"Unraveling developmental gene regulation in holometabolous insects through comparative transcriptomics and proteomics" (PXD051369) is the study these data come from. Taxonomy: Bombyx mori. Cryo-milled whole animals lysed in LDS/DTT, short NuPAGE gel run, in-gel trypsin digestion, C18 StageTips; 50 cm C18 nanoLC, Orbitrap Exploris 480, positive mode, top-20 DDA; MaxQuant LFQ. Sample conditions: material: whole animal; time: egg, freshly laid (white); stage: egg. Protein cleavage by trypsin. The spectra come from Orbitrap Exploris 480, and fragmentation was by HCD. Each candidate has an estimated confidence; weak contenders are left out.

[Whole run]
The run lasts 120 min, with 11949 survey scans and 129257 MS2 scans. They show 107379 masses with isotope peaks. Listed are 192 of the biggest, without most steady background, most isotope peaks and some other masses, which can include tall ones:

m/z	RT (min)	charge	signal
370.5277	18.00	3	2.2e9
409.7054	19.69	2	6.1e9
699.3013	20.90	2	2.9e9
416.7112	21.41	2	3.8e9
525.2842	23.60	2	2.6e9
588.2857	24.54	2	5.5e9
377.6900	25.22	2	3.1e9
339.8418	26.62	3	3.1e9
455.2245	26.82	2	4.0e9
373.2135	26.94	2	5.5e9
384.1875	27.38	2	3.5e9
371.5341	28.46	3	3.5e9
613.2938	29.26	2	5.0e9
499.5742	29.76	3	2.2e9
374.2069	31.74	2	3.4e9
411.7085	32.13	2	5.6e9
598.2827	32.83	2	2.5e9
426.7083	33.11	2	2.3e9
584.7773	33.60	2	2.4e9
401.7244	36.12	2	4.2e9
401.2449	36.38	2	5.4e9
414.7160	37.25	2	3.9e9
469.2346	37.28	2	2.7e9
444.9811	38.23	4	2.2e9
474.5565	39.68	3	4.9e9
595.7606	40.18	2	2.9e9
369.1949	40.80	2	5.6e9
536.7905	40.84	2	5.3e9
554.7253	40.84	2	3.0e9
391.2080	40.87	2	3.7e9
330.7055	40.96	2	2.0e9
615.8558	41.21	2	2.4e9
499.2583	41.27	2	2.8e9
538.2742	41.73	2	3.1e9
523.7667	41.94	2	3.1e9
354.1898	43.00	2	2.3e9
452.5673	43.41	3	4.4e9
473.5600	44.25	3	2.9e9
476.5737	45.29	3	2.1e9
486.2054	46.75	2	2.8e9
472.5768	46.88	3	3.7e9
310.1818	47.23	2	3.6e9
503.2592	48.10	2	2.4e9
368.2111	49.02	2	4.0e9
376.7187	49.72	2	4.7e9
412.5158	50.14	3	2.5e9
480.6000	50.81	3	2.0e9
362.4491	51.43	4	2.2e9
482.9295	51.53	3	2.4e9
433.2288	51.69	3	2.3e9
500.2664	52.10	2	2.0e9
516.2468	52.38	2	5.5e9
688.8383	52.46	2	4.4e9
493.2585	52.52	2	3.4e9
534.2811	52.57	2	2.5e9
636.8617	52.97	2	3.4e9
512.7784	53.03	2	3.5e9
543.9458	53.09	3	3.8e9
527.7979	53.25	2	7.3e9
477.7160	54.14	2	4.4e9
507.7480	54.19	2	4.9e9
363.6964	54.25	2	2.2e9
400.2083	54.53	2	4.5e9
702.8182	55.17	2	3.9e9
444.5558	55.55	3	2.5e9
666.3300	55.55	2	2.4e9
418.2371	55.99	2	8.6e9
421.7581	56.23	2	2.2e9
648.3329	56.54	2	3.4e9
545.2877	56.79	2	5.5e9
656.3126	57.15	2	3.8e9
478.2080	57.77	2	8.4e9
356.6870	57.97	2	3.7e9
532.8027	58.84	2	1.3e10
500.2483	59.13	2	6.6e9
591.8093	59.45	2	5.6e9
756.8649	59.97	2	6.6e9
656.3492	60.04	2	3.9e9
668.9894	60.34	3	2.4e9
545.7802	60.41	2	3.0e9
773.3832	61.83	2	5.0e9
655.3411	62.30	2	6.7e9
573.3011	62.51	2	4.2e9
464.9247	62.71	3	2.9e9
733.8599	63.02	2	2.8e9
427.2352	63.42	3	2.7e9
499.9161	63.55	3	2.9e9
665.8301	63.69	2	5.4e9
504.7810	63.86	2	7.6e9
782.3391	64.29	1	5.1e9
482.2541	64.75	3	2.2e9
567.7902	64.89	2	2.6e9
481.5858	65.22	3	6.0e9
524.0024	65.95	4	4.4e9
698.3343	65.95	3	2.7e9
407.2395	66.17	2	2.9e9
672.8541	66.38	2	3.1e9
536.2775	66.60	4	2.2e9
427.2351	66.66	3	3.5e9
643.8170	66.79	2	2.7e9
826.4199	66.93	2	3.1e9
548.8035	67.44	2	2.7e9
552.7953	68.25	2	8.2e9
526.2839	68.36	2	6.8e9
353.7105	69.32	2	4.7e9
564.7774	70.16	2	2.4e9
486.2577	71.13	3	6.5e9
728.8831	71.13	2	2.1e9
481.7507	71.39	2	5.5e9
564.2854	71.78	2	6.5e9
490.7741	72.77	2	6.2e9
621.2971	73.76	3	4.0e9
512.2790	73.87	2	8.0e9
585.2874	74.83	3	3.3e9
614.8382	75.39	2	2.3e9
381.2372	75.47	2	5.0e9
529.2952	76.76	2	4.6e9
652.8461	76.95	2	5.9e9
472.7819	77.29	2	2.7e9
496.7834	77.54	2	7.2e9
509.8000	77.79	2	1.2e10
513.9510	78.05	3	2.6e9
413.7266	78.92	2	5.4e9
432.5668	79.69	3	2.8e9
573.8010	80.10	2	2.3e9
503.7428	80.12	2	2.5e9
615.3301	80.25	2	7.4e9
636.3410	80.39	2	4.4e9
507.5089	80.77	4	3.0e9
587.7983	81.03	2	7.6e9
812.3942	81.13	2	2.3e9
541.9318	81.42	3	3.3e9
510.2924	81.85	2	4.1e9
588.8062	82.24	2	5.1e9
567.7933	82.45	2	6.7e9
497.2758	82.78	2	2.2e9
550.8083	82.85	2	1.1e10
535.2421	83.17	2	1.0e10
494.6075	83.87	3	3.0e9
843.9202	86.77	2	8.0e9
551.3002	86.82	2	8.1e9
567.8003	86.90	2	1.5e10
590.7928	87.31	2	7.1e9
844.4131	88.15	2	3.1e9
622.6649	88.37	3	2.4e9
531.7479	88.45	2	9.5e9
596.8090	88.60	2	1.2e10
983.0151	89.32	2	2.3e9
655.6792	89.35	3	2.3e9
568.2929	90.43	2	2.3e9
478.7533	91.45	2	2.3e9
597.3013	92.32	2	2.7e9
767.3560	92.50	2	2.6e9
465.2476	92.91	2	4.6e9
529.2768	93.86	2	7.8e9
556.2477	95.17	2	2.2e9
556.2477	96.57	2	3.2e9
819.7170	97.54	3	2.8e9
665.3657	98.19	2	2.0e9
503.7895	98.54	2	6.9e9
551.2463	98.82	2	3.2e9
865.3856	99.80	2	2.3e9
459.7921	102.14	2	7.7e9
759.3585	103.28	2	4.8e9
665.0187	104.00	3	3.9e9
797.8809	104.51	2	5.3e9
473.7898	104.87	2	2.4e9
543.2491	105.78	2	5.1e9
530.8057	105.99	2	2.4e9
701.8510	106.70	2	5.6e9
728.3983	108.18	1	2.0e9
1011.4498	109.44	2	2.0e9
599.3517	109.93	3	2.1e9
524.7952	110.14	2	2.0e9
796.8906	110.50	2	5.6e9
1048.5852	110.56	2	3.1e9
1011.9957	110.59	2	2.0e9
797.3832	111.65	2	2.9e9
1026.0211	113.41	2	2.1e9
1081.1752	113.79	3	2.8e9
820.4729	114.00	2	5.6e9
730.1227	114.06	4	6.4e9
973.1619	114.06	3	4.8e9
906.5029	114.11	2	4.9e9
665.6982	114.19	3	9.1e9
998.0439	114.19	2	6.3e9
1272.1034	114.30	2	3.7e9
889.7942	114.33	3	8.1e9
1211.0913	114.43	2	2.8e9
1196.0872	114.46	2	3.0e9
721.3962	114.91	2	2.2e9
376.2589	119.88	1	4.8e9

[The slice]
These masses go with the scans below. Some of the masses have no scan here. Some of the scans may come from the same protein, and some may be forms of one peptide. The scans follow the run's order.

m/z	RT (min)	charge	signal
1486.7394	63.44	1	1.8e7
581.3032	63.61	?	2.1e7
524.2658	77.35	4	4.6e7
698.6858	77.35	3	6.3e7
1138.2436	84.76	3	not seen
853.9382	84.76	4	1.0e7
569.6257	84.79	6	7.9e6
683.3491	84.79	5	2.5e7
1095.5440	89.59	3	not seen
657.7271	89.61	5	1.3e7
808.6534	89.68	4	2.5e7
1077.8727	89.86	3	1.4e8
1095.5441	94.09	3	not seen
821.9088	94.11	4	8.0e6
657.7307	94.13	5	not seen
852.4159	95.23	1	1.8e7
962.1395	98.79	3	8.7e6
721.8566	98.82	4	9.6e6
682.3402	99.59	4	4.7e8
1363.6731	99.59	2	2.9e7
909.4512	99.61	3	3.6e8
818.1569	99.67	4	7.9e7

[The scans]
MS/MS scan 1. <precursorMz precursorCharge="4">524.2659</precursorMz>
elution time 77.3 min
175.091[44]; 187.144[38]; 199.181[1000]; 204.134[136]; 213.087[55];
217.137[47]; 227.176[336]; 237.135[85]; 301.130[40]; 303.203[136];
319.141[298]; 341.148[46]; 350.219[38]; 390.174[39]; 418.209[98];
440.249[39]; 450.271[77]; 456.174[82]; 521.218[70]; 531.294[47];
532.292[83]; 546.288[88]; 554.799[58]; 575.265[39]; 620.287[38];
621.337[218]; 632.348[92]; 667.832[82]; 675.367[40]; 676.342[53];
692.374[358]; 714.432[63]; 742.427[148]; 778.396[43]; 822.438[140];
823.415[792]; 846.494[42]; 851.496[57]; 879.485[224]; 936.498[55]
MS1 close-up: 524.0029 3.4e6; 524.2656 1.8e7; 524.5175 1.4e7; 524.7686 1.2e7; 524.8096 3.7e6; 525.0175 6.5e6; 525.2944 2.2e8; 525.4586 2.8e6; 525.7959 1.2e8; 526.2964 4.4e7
Marked peaks: 319.14 y2 +HY | 418.21 y3 +V | 531.29 y4 +L | 632.35 y5 +T | 532.29 b4 | 742.43 b6 +PL | 879.49 b7 +H | 440.25 b7++ | 546.29 b9++ +PD | 667.83 b11++ +QD | 301.13 y2-H2O | 714.43 a6 | 851.50 a7 | 341.15 int PDQ | 350.22 int LVH | 456.17 int PDQD
Call: FRVEPLHPDQDQTLVHY - almost certain
Protein: Vitellogenin (VG, Q27309)

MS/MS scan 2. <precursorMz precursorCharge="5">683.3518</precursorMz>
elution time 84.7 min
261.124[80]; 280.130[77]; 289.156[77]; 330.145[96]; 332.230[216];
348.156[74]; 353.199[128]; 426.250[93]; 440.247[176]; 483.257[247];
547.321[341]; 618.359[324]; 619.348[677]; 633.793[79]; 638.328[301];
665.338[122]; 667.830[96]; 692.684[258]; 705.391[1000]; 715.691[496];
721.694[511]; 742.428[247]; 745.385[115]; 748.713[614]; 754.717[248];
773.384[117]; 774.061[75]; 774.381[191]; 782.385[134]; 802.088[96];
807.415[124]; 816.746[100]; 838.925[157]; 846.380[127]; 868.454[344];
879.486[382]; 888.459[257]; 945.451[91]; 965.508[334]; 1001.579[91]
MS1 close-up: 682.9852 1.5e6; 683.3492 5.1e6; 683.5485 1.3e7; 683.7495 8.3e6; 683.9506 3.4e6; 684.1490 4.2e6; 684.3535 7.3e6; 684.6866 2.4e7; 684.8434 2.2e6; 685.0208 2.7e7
Marked peaks: 332.23 y2 +K(+57.02)K | 547.32 y4 +SQ | 618.36 y5 +A | 705.39 y6 +S | 353.20 y6++ | 868.45 y7 +Y | 965.51 y8 +P | 483.26 y8++ | 742.43 b6 | 879.49 b7 +H | 440.25 b7++ | 667.83 b11++ | 782.39 b13++ +QT | 838.93 b14++ +L | 888.46 b15++ +V | 638.33 b16+++ +H | 692.68 b17+++ +Y | 721.69 b18+++ +S | 754.72 b19+++ +V | 816.75 b20+++ +W | 773.38 b13-H2O++ | 261.12 int PY | 330.15 int PYS-H2O | 348.16 int PYS
Call: FRVEPLHPDQDQTLVHYSVWPYSASQK(+57.02)K - less likely
Protein: Vitellogenin (VG, Q27309), if the peptide is right

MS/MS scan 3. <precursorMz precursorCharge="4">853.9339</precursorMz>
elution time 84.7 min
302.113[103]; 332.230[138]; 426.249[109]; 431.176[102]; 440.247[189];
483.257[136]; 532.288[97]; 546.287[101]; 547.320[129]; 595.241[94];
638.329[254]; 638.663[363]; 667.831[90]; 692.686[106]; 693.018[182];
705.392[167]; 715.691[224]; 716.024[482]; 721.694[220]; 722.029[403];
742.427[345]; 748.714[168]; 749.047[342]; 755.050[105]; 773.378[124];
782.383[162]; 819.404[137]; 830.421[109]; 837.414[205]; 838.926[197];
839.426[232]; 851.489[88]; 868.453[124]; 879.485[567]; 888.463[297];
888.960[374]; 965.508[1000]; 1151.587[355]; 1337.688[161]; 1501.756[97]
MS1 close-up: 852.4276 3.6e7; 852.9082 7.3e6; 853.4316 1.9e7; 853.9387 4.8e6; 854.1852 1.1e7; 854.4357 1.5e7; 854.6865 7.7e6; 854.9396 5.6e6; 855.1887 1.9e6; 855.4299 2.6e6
Relative to scan 1, this peptide measures about 1318.67 Da heavier. The peaks in common include scan 1's b4, b6, b7, b7++, b9++ and b11++.
Marked peaks: 332.23 y2 +K(+57.02)K | 547.32 y4 +SQ | 705.39 y6 +SA | 868.45 y7 +Y | 965.51 y8 +P | 483.26 y8++ | 1151.59 y9 +W | 1337.69 y11 +SV | 819.40 y13++ +HY | 532.29 b4 | 742.43 b6 +PL | 879.49 b7 +H | 440.25 b7++ | 546.29 b9++ +PD | 667.83 b11++ +QD | 782.38 b13++ +QT | 838.93 b14++ +L | 888.46 b15++ +V | 638.33 b16+++ +H | 692.69 b17+++ +Y | 721.69 b18+++ +S | 773.38 b13-H2O++ | 851.49 a7 | 638.66 b16+++ isotope | 693.02 b17+++ isotope | 722.03 b18+++ isotope | 839.43 b14++ isotope | 888.96 b15++ isotope
Call: FRVEPLHPDQDQTLVHYSVWPYSASQK(+57.02)K - more likely than not; or FRVEPLHPDQDQTLVHYSVWPYSASQKK(+57.02) - less likely
The doubt is over which residue is modified.
Protein: Vitellogenin (VG, Q27309), if the peptide is right

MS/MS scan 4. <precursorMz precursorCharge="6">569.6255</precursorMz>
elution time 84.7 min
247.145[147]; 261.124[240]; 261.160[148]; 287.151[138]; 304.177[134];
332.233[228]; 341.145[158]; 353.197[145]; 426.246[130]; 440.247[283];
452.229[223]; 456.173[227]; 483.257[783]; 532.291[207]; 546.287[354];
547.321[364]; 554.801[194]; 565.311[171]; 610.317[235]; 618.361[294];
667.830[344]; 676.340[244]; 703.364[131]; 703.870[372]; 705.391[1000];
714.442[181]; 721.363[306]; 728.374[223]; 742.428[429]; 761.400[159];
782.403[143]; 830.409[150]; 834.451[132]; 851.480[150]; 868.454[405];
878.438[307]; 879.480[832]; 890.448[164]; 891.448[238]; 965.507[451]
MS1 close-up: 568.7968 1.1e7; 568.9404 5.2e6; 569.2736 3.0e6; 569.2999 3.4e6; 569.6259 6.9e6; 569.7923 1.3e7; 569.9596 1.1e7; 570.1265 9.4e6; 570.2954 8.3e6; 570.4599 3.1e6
Marked peaks: 332.23 y2 +K(+57.02)K | 547.32 y4 +SQ | 618.36 y5 +A | 705.39 y6 +S | 353.20 y6++ | 868.45 y7 +Y | 965.51 y8 +P | 483.26 y8++ | 304.18 b2 +FR | 532.29 b4 +VE | 742.43 b6 +PL | 879.48 b7 +H | 440.25 b7++ | 546.29 b9++ +PD | 610.32 b10++ +Q | 667.83 b11++ +D | 287.15 b2-NH3 | 830.41 b14-NH3++ | 261.12 int PY | 341.15 int PDQ | 456.17 int PDQD
Call: FRVEPLHPDQDQTLVHYSVWPYSASQK(+57.02)K - less likely
Protein: Vitellogenin (VG, Q27309), if the peptide is right

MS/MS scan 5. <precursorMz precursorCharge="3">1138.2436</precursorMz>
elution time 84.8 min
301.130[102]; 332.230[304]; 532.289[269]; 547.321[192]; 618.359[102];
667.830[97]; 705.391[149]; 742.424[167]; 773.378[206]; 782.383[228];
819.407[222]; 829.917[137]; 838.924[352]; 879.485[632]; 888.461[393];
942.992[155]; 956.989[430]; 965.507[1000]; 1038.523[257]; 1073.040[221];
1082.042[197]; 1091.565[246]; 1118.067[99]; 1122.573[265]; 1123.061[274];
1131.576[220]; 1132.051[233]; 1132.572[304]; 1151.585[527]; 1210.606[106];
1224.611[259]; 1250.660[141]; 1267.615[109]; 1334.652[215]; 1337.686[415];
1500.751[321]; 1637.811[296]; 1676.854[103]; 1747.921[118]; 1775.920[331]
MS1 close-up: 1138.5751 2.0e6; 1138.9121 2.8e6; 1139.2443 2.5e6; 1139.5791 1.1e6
Relative to scan 1, the neutral mass is about 1318.67 Da heavier. Recurring here: that scan's b4, b6, b7 and b11++. Moved by the same mass: scan 1's y2 to 1637.81 (y13 here).
Marked peaks: 332.23 y2 +K(+57.02)K | 547.32 y4 +SQ | 618.36 y5 +A | 705.39 y6 +S | 965.51 y8 +PY | 1151.59 y9 +W | 1250.66 y10 +V | 1337.69 y11 +S | 1500.75 y12 +Y | 1637.81 y13 +H | 819.41 y13++ | 1267.62 y21++ | 532.29 b4 | 742.42 b6 +PL | 879.49 b7 +H | 1091.57 b9 +PD | 1334.65 b11 +QD | 667.83 b11++ | 782.38 b13++ +QT | 1676.85 b14 +L | 838.92 b14++ | 1775.92 b15 +V | 888.46 b15++ | 956.99 b16++ +H | 1038.52 b17++ +Y | 1082.04 b18++ +S | 1131.58 b19++ +V | 1224.61 b20++ +W | 773.38 b13-H2O++ | 829.92 b14-H2O++ | 1073.04 b18-H2O++ | 1122.57 b19-H2O++ | 1123.06 b19-NH3++ | 1747.92 a15 | 1132.57 precursor-NH3+++ | 301.13 int HY
Call: FRVEPLHPDQDQTLVHYSVWPYSASQK(+57.02)K - more likely than not; or FRVEPLHPDQDQTLVHYSVWPYSASQKK(+57.02) - less likely
The doubt is over which residue is modified.
Protein: Vitellogenin (VG, Q27309), if the peptide is right

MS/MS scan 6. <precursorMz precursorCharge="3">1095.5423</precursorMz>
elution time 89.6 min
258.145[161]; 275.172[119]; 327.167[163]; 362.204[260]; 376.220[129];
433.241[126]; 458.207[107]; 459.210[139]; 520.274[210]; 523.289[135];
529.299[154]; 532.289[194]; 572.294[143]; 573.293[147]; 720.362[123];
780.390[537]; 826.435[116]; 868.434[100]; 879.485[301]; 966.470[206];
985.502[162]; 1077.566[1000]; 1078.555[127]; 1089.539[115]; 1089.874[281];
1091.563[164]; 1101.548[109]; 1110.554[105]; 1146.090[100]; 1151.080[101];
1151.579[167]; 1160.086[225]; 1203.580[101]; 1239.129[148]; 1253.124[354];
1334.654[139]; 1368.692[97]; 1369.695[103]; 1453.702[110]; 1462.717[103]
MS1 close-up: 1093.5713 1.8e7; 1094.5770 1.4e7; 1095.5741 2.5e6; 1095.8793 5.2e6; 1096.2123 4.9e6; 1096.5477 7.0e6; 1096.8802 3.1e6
Marked peaks: 275.17 y2 +QK | 362.20 y3 +S | 433.24 y4 +A | 520.27 y5 +S | 780.39 y7 +PY | 966.47 y8 +W | 1203.58 y20++ | 532.29 b4 | 879.49 b7 +PLH | 1091.56 b9 +PD | 1334.65 b11 +QD | 1462.72 b12 +Q | 985.50 b16++ | 1110.55 b18++ +YS | 1160.09 b19++ +V | 1253.12 b20++ +W | 258.15 y2-NH3 | 1101.55 b18-H2O++ | 1151.08 b19-H2O++ | 1151.58 b19-NH3++ | 1453.70 b24-NH3++ | 1089.54 precursor-H2O+++ | 1089.87 precursor-NH3+++
Call: FRVEPLHPDQDQTLVH(+57.02)YSVWPYSASQK - more likely than not
Protein: Vitellogenin (VG, Q27309), if the peptide is right

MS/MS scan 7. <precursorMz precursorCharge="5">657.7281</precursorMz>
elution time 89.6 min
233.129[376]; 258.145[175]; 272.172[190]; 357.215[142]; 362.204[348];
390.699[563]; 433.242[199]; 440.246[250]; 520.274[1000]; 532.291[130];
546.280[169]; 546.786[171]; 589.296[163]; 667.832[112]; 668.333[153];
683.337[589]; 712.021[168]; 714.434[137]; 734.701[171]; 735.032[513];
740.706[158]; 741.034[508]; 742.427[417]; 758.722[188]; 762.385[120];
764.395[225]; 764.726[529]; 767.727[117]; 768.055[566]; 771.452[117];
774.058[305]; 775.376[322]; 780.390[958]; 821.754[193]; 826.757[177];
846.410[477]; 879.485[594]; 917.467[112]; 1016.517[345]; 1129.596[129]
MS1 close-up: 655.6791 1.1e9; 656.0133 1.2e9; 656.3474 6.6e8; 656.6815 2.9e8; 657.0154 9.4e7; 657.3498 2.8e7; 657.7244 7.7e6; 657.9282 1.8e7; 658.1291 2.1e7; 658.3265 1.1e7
Marked peaks: 362.20 y3 +SQK | 433.24 y4 +A | 520.27 y5 +S | 683.34 y6 +Y | 780.39 y7 +P | 390.70 y7++ | 532.29 b4 | 742.43 b6 +PL | 879.49 b7 +H | 440.25 b7++ | 667.83 b11++ | 740.71 b18+++ | 258.15 y2-NH3 | 762.39 y7-H2O | 714.43 a6 | 668.33 b11++ isotope
Call: FRVEPLHPDQDQTLVH(+57.02)YSVWPYSASQK - less likely
Protein: Vitellogenin (VG, Q27309), if the peptide is right

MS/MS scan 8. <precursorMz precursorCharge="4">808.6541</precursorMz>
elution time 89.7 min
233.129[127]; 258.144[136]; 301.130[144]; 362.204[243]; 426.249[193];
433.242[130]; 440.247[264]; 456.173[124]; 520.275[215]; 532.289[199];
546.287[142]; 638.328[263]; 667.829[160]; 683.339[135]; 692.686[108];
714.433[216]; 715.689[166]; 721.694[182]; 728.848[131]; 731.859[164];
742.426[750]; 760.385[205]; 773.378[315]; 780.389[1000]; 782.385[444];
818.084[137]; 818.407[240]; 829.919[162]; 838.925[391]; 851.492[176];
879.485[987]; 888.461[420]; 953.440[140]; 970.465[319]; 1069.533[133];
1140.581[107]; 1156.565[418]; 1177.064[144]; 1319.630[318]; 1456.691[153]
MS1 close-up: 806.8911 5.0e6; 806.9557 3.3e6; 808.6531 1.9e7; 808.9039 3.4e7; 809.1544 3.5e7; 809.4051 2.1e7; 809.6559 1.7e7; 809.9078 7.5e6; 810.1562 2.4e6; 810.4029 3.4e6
Compared with scan 1, the neutral mass is about 1137.55 Da heavier. Shared peaks include scan 1's b4, b6, b7, b7++, b9++ and b11++. Shifted by that mass: scan 1's y2 to 1456.69 (y12 here).
Marked peaks: 362.20 y3 +SQK | 433.24 y4 +A | 520.28 y5 +S | 683.34 y6 +Y | 780.39 y7 +P | 970.47 y8 +W(+3.99) | 1069.53 y9 +V | 1156.57 y10 +S | 1319.63 y11 +Y | 1456.69 y12 +H | 728.85 y12++ | 1177.06 y20++ | 532.29 b4 | 742.43 b6 +PL | 879.49 b7 +H | 440.25 b7++ | 546.29 b9++ +PD | 667.83 b11++ +QD | 731.86 b12++ +Q | 782.39 b13++ +T | 838.93 b14++ +L | 888.46 b15++ +V | 638.33 b16+++ +H | 692.69 b17+++ +Y | 721.69 b18+++ +S | 258.14 y2-NH3 | 953.44 y8-NH3 | 773.38 b13-H2O++ | 829.92 b14-H2O++ | 714.43 a6 | 851.49 a7 | 301.13 int HY | 456.17 int PDQD
Call: FRVEPLHPDQDQTLVHYSVW(+3.99)PYSASQK - highly likely
Protein: Vitellogenin (VG, Q27309)

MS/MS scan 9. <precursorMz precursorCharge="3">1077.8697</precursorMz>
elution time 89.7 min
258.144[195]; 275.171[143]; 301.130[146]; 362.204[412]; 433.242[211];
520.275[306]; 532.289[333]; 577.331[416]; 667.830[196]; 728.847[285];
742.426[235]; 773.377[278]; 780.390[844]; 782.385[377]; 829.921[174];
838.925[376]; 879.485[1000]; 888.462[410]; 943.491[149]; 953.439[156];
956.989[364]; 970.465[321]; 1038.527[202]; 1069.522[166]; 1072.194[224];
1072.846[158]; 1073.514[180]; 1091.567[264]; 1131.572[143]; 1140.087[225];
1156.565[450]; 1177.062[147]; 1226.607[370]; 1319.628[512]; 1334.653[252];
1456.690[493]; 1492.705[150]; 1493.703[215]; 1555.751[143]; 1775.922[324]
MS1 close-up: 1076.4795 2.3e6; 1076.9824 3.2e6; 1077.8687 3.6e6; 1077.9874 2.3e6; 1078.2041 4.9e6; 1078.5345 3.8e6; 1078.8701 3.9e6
Same neutral mass as scan 8, at another charge and at about the same time. Shared peaks include scan 8's y5, y7, y8, y10, y11, y12, y12++ and y20++.
Marked peaks: 275.17 y2 +QK | 362.20 y3 +S | 433.24 y4 +A | 520.28 y5 +S | 780.39 y7 +PY | 970.47 y8 +W(+3.99) | 1156.57 y10 +SV | 1319.63 y11 +Y | 1456.69 y12 +H | 728.85 y12++ | 1555.75 y13 +V | 1177.06 y20++ | 532.29 b4 | 742.43 b6 +PL | 879.49 b7 +H | 1091.57 b9 +PD | 1334.65 b11 +QD | 667.83 b11++ | 782.39 b13++ +QT | 838.93 b14++ +L | 1775.92 b15 +V | 888.46 b15++ | 956.99 b16++ +H | 1038.53 b17++ +Y | 1131.57 b19++ +SV | 1226.61 b20++ +W(+3.99) | 258.14 y2-NH3 | 953.44 y8-NH3 | 773.38 b13-H2O++ | 829.92 b14-H2O++ | 1072.19 precursor-NH3+++ | 301.13 int HY
Call: FRVEPLHPDQDQTLVHYSVW(+3.99)PYSASQK - highly likely
Protein: Vitellogenin (VG, Q27309)

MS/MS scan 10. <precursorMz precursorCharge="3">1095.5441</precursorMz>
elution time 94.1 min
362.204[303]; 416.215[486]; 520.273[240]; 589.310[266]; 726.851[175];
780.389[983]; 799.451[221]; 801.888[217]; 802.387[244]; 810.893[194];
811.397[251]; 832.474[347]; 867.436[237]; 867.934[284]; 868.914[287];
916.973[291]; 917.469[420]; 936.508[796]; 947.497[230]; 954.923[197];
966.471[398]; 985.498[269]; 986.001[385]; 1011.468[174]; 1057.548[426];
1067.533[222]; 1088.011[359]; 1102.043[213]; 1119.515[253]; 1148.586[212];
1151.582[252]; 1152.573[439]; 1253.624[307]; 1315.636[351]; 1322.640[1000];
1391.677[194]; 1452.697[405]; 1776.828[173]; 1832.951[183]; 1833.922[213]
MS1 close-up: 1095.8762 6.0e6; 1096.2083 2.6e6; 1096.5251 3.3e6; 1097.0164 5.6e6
Against scan 8, this peptide measures about 53.02 Da heavier. Shared peaks include scan 8's y3, y5 and y7.
Marked peaks: 362.20 y3 +SQK | 520.27 y5 +SA | 780.39 y7 +PY | 966.47 y8 +W | 1152.57 y10 +SV | 1315.64 y11 +Y | 1452.70 y12 +H | 726.85 y12++ | 589.31 b4 | 799.45 b6 +PL | 936.51 b7 +H | 1148.59 b9 +PD | 1391.68 b11 +QD | 810.89 b13++ +QT | 867.44 b14++ +L | 1832.95 b15 +V | 916.97 b15++ | 985.50 b16++ +H | 416.22 y4-NH3 | 801.89 b13-H2O++ | 802.39 b13-NH3++ | 1102.04 b18-NH3++ | 811.40 b13++ isotope | 867.93 b14++ isotope | 917.47 b15++ isotope | 986.00 b16++ isotope
Call: (+57.02)-FRVEPLHPDQDQTLVHYSVWPYSASQK - about even; or FRVE(+57.02)PLHPDQDQTLVHYSVWPYSASQK - less likely
The doubt is over which residue is modified.
Protein: Vitellogenin (VG, Q27309), if the peptide is right

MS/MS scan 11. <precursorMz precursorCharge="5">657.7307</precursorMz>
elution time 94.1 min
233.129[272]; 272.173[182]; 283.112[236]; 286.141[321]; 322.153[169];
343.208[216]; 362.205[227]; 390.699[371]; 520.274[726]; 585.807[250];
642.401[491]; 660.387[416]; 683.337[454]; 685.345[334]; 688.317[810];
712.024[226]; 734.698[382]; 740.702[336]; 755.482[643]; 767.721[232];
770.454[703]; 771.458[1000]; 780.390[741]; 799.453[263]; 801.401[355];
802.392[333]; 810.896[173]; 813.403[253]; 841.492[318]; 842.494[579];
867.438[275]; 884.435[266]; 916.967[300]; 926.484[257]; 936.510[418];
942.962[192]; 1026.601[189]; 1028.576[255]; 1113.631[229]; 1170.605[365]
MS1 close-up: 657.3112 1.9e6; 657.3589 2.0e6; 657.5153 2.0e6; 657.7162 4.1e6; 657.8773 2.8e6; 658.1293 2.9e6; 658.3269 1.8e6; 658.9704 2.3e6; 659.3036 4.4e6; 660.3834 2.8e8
Marked peaks: 362.21 y3 +SQK | 520.27 y5 +SA | 683.34 y6 +Y | 780.39 y7 +P | 390.70 y7++ | 799.45 b6 | 936.51 b7 +H | 810.90 b13++ | 867.44 b14++ +L | 916.97 b15++ +V | 740.70 b18+++ +HYS | 771.46 a6
Call: (+57.02)-FRVEPLHPDQDQTLVHYSVWPYSASQK - less likely
Protein: Vitellogenin (VG, Q27309), if the peptide is right

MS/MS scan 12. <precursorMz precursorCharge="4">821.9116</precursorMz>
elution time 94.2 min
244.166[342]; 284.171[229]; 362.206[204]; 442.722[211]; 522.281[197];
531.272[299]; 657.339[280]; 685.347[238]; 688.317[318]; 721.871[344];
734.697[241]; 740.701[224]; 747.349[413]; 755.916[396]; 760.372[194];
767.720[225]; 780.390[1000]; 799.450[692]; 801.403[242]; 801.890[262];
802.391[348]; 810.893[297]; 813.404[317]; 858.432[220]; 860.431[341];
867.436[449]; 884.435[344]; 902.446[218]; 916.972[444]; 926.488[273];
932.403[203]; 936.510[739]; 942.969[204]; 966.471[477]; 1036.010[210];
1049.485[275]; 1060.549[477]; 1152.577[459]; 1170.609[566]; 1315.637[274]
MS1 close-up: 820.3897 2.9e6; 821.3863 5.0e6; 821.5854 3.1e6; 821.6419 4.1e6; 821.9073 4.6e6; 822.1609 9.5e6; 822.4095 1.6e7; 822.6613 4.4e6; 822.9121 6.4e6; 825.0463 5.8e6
Marked peaks: 362.21 y3 +SQK | 780.39 y7 | 966.47 y8 +W | 1152.58 y10 +SV | 1315.64 y11 +Y | 799.45 b6 | 936.51 b7 +H | 760.37 b12++ | 810.89 b13++ +T | 867.44 b14++ +L | 916.97 b15++ +V | 657.34 b16+++ +H | 740.70 b18+++ +YS | 801.89 b13-H2O++ | 802.39 b13-NH3++ | 858.43 b14-H2O++
Call: (+57.02)-FRVEPLHPDQDQTLVHYSVWPYSASQK - less likely; or FRVE(+57.02)PLHPDQDQTLVHYSVWPYSASQK - less likely
The doubt is over which residue is modified.
Protein: Vitellogenin (VG, Q27309), if the peptide is right

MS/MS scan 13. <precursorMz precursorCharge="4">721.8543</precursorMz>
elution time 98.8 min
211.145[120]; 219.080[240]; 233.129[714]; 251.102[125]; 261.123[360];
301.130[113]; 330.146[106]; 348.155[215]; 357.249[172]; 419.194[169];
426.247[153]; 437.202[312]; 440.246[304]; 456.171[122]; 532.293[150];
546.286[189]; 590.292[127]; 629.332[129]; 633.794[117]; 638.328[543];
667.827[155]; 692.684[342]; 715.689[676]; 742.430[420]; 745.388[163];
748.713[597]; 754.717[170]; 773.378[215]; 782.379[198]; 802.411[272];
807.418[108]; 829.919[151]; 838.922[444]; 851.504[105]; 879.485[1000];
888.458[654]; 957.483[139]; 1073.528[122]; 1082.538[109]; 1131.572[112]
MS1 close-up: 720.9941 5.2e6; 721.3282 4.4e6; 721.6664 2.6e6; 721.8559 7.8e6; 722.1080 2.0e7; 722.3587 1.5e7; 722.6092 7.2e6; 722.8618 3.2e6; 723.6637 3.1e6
Compared with scan 1, the neutral mass is about 790.35 Da heavier. The peaks in common include scan 1's b4, b6, b7, b7++, b9++ and b11++.
Marked peaks: 437.20 y4 | 532.29 b4 | 742.43 b6 +PL | 879.49 b7 +H | 440.25 b7++ | 546.29 b9++ +PD | 667.83 b11++ +QD | 782.38 b13++ +QT | 838.92 b14++ +L | 888.46 b15++ +V | 638.33 b16+++ +H | 692.68 b17+++ +Y | 1131.57 b19++ +SV | 754.72 b19+++ | 419.19 y4-H2O | 773.38 b13-H2O++ | 829.92 b14-H2O++ | 1073.53 b18-NH3++ | 211.15 int PL | 233.13 int PY-CO | 251.10 int YS | 261.12 int PY | 301.13 int HY | 330.15 int PYS-H2O | 348.16 int PYS | 456.17 int PDQD
Call: FRVEPLHPDQDQTLVHYSVWPYSA - almost certain
Protein: Vitellogenin (VG, Q27309)

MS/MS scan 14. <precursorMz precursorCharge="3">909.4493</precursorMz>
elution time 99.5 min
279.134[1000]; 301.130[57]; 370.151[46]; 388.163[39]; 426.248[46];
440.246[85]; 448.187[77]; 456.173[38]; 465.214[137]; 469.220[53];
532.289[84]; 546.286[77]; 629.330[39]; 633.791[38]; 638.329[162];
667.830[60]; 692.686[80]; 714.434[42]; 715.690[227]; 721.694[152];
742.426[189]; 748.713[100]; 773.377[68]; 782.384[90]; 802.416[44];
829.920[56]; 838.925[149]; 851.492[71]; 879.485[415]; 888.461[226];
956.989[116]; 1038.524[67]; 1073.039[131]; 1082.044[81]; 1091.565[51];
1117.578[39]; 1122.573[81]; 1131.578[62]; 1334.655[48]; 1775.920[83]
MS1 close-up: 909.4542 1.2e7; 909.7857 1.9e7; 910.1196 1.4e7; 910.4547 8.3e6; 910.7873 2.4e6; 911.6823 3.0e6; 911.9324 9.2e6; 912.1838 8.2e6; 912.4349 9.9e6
Against scan 13, the neutral mass is about 158.06 Da lighter. Recurring here: scan 13's b7, b7++, b9++, b11++, b13++, b14++, b15++ and b19++. Moved by the same mass: scan 13's y4 to 279.13 (y2 here).
Marked peaks: 279.13 y2 +PY | 465.21 y3 +W | 532.29 b4 | 742.43 b6 +PL | 879.49 b7 +H | 440.25 b7++ | 1091.57 b9 +PD | 546.29 b9++ | 1334.66 b11 +QD | 667.83 b11++ | 782.38 b13++ +QT | 838.93 b14++ +L | 1775.92 b15 +V | 888.46 b15++ | 956.99 b16++ +H | 1038.52 b17++ +Y | 1082.04 b18++ +S | 1131.58 b19++ +V | 773.38 b13-H2O++ | 829.92 b14-H2O++ | 1073.04 b18-H2O++ | 1122.57 b19-H2O++ | 714.43 a6 | 851.49 a7 | 301.13 int HY | 370.15 int HYS-H2O | 388.16 int HYS | 456.17 int PDQD
Call: FRVEPLHPDQDQTLVHYSVWPY - almost certain
Protein: Vitellogenin (VG, Q27309)

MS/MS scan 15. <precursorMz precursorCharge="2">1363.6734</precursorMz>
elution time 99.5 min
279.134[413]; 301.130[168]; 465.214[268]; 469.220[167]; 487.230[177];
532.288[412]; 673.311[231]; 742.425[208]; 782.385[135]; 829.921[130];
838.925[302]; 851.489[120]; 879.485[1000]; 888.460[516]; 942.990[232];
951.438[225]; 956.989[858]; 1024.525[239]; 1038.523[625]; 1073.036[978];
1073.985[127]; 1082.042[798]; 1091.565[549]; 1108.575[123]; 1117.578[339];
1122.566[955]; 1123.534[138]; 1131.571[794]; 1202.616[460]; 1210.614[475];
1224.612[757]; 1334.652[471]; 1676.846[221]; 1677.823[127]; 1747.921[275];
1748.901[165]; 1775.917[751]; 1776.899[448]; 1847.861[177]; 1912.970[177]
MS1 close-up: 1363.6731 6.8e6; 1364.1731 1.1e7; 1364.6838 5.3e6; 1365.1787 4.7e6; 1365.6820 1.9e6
Same neutral mass as scan 14, at another charge and at about the same time. Recurring here: that scan's b15, b15++, b16++, b17++, b18++, b19++, y2 and y3.
Marked peaks: 279.13 y2 +PY | 465.21 y3 +W | 951.44 y7 | 1847.86 y15 | 532.29 b4 | 742.43 b6 +PL | 879.49 b7 +H | 1091.57 b9 +PD | 1334.65 b11 +QD | 782.39 b13++ +QT | 1676.85 b14 +L | 838.93 b14++ | 1775.92 b15 +V | 888.46 b15++ | 1912.97 b16 +H | 956.99 b16++ | 1038.52 b17++ +Y | 1082.04 b18++ +S | 1131.57 b19++ +V | 1224.61 b20++ +W | 829.92 b14-H2O++ | 1073.04 b18-H2O++ | 1122.57 b19-H2O++ | 851.49 a7 | 1747.92 a15 | 301.13 int HY | 487.23 int VHYS
Call: FRVEPLHPDQDQTLVHYSVWPY - almost certain
Protein: Vitellogenin (VG, Q27309)

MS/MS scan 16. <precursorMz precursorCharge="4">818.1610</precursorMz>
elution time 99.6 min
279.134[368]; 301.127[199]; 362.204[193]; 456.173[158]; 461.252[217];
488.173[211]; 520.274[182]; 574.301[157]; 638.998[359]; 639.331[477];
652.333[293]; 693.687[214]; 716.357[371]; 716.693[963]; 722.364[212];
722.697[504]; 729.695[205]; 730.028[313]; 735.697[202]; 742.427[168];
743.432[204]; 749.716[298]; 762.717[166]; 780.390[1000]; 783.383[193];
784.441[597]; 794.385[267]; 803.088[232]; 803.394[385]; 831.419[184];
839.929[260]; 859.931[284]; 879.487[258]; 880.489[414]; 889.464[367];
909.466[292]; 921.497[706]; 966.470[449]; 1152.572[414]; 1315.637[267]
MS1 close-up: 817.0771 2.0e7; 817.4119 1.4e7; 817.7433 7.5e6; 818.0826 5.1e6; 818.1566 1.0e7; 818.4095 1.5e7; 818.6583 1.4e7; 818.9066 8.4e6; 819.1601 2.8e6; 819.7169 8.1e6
Relative to scan 8, the neutral mass is about 38.03 Da heavier. Shared peaks include that scan's y3, y5 and y7.
Marked peaks: 362.20 y3 +SQK | 520.27 y5 +SA | 780.39 y7 +PY | 966.47 y8 +W | 1152.57 y10 +SV | 1315.64 y11 +Y | 574.30 b4 | 784.44 b6 +PL | 921.50 b7 +H | 461.25 b7++ | 803.39 b13++ | 859.93 b14++ +L | 909.47 b15++ +V | 652.33 b16+++ +H | 735.70 b18+++ +YS | 794.39 b13-H2O++ | 456.17 int PDQD
Call: (+42.01)-FRVEPLHPDQDQTLVHYSVWPYSASQK - more likely than not
Protein: Vitellogenin (VG, Q27309), if the peptide is right

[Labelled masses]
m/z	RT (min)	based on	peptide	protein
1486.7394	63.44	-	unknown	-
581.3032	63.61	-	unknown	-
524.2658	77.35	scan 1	FRVEPLHPDQDQTLVHY	VG
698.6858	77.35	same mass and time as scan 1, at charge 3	FRVEPLHPDQDQTLVHY	VG
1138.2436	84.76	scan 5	FRVEPLHPDQDQTLVHYSVWPYSASQK(+57.02)K (uncertain)	VG, if the peptide is right
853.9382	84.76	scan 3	FRVEPLHPDQDQTLVHYSVWPYSASQK(+57.02)K (uncertain)	VG, if the peptide is right
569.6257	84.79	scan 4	FRVEPLHPDQDQTLVHYSVWPYSASQK(+57.02)K (only a guess)	VG, if the peptide is right
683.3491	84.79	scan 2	FRVEPLHPDQDQTLVHYSVWPYSASQK(+57.02)K (only a guess)	VG, if the peptide is right
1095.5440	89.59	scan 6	FRVEPLHPDQDQTLVH(+57.02)YSVWPYSASQK (uncertain)	VG, if the peptide is right
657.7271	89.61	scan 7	FRVEPLHPDQDQTLVH(+57.02)YSVWPYSASQK (only a guess)	VG, if the peptide is right
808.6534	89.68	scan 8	FRVEPLHPDQDQTLVHYSVW(+3.99)PYSASQK	VG
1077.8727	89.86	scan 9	FRVEPLHPDQDQTLVHYSVW(+3.99)PYSASQK	VG
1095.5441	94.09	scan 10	(+57.02)-FRVEPLHPDQDQTLVHYSVWPYSASQK (uncertain)	VG, if the peptide is right
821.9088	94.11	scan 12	(+57.02)-FRVEPLHPDQDQTLVHYSVWPYSASQK (only a guess)	VG, if the peptide is right
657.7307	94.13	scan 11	(+57.02)-FRVEPLHPDQDQTLVHYSVWPYSASQK (only a guess)	VG, if the peptide is right
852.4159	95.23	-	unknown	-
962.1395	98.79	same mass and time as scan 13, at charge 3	FRVEPLHPDQDQTLVHYSVWPYSA	VG
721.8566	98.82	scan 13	FRVEPLHPDQDQTLVHYSVWPYSA	VG
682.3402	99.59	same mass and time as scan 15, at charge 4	FRVEPLHPDQDQTLVHYSVWPY	VG
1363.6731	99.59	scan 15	FRVEPLHPDQDQTLVHYSVWPY	VG
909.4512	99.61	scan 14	FRVEPLHPDQDQTLVHYSVWPY	VG
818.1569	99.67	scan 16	(+42.01)-FRVEPLHPDQDQTLVHYSVWPYSASQK (uncertain)	VG, if the peptide is right

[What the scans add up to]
- Scans 1, 8, 9, 13, 14 and 15: 4 peptides of Vitellogenin (VG, Q27309). These scans cover residues 1031-1057 of its 1782 residues. Scans 2, 3, 4, 5, 6, 7, 10, 11, 12 and 16 may belong here too.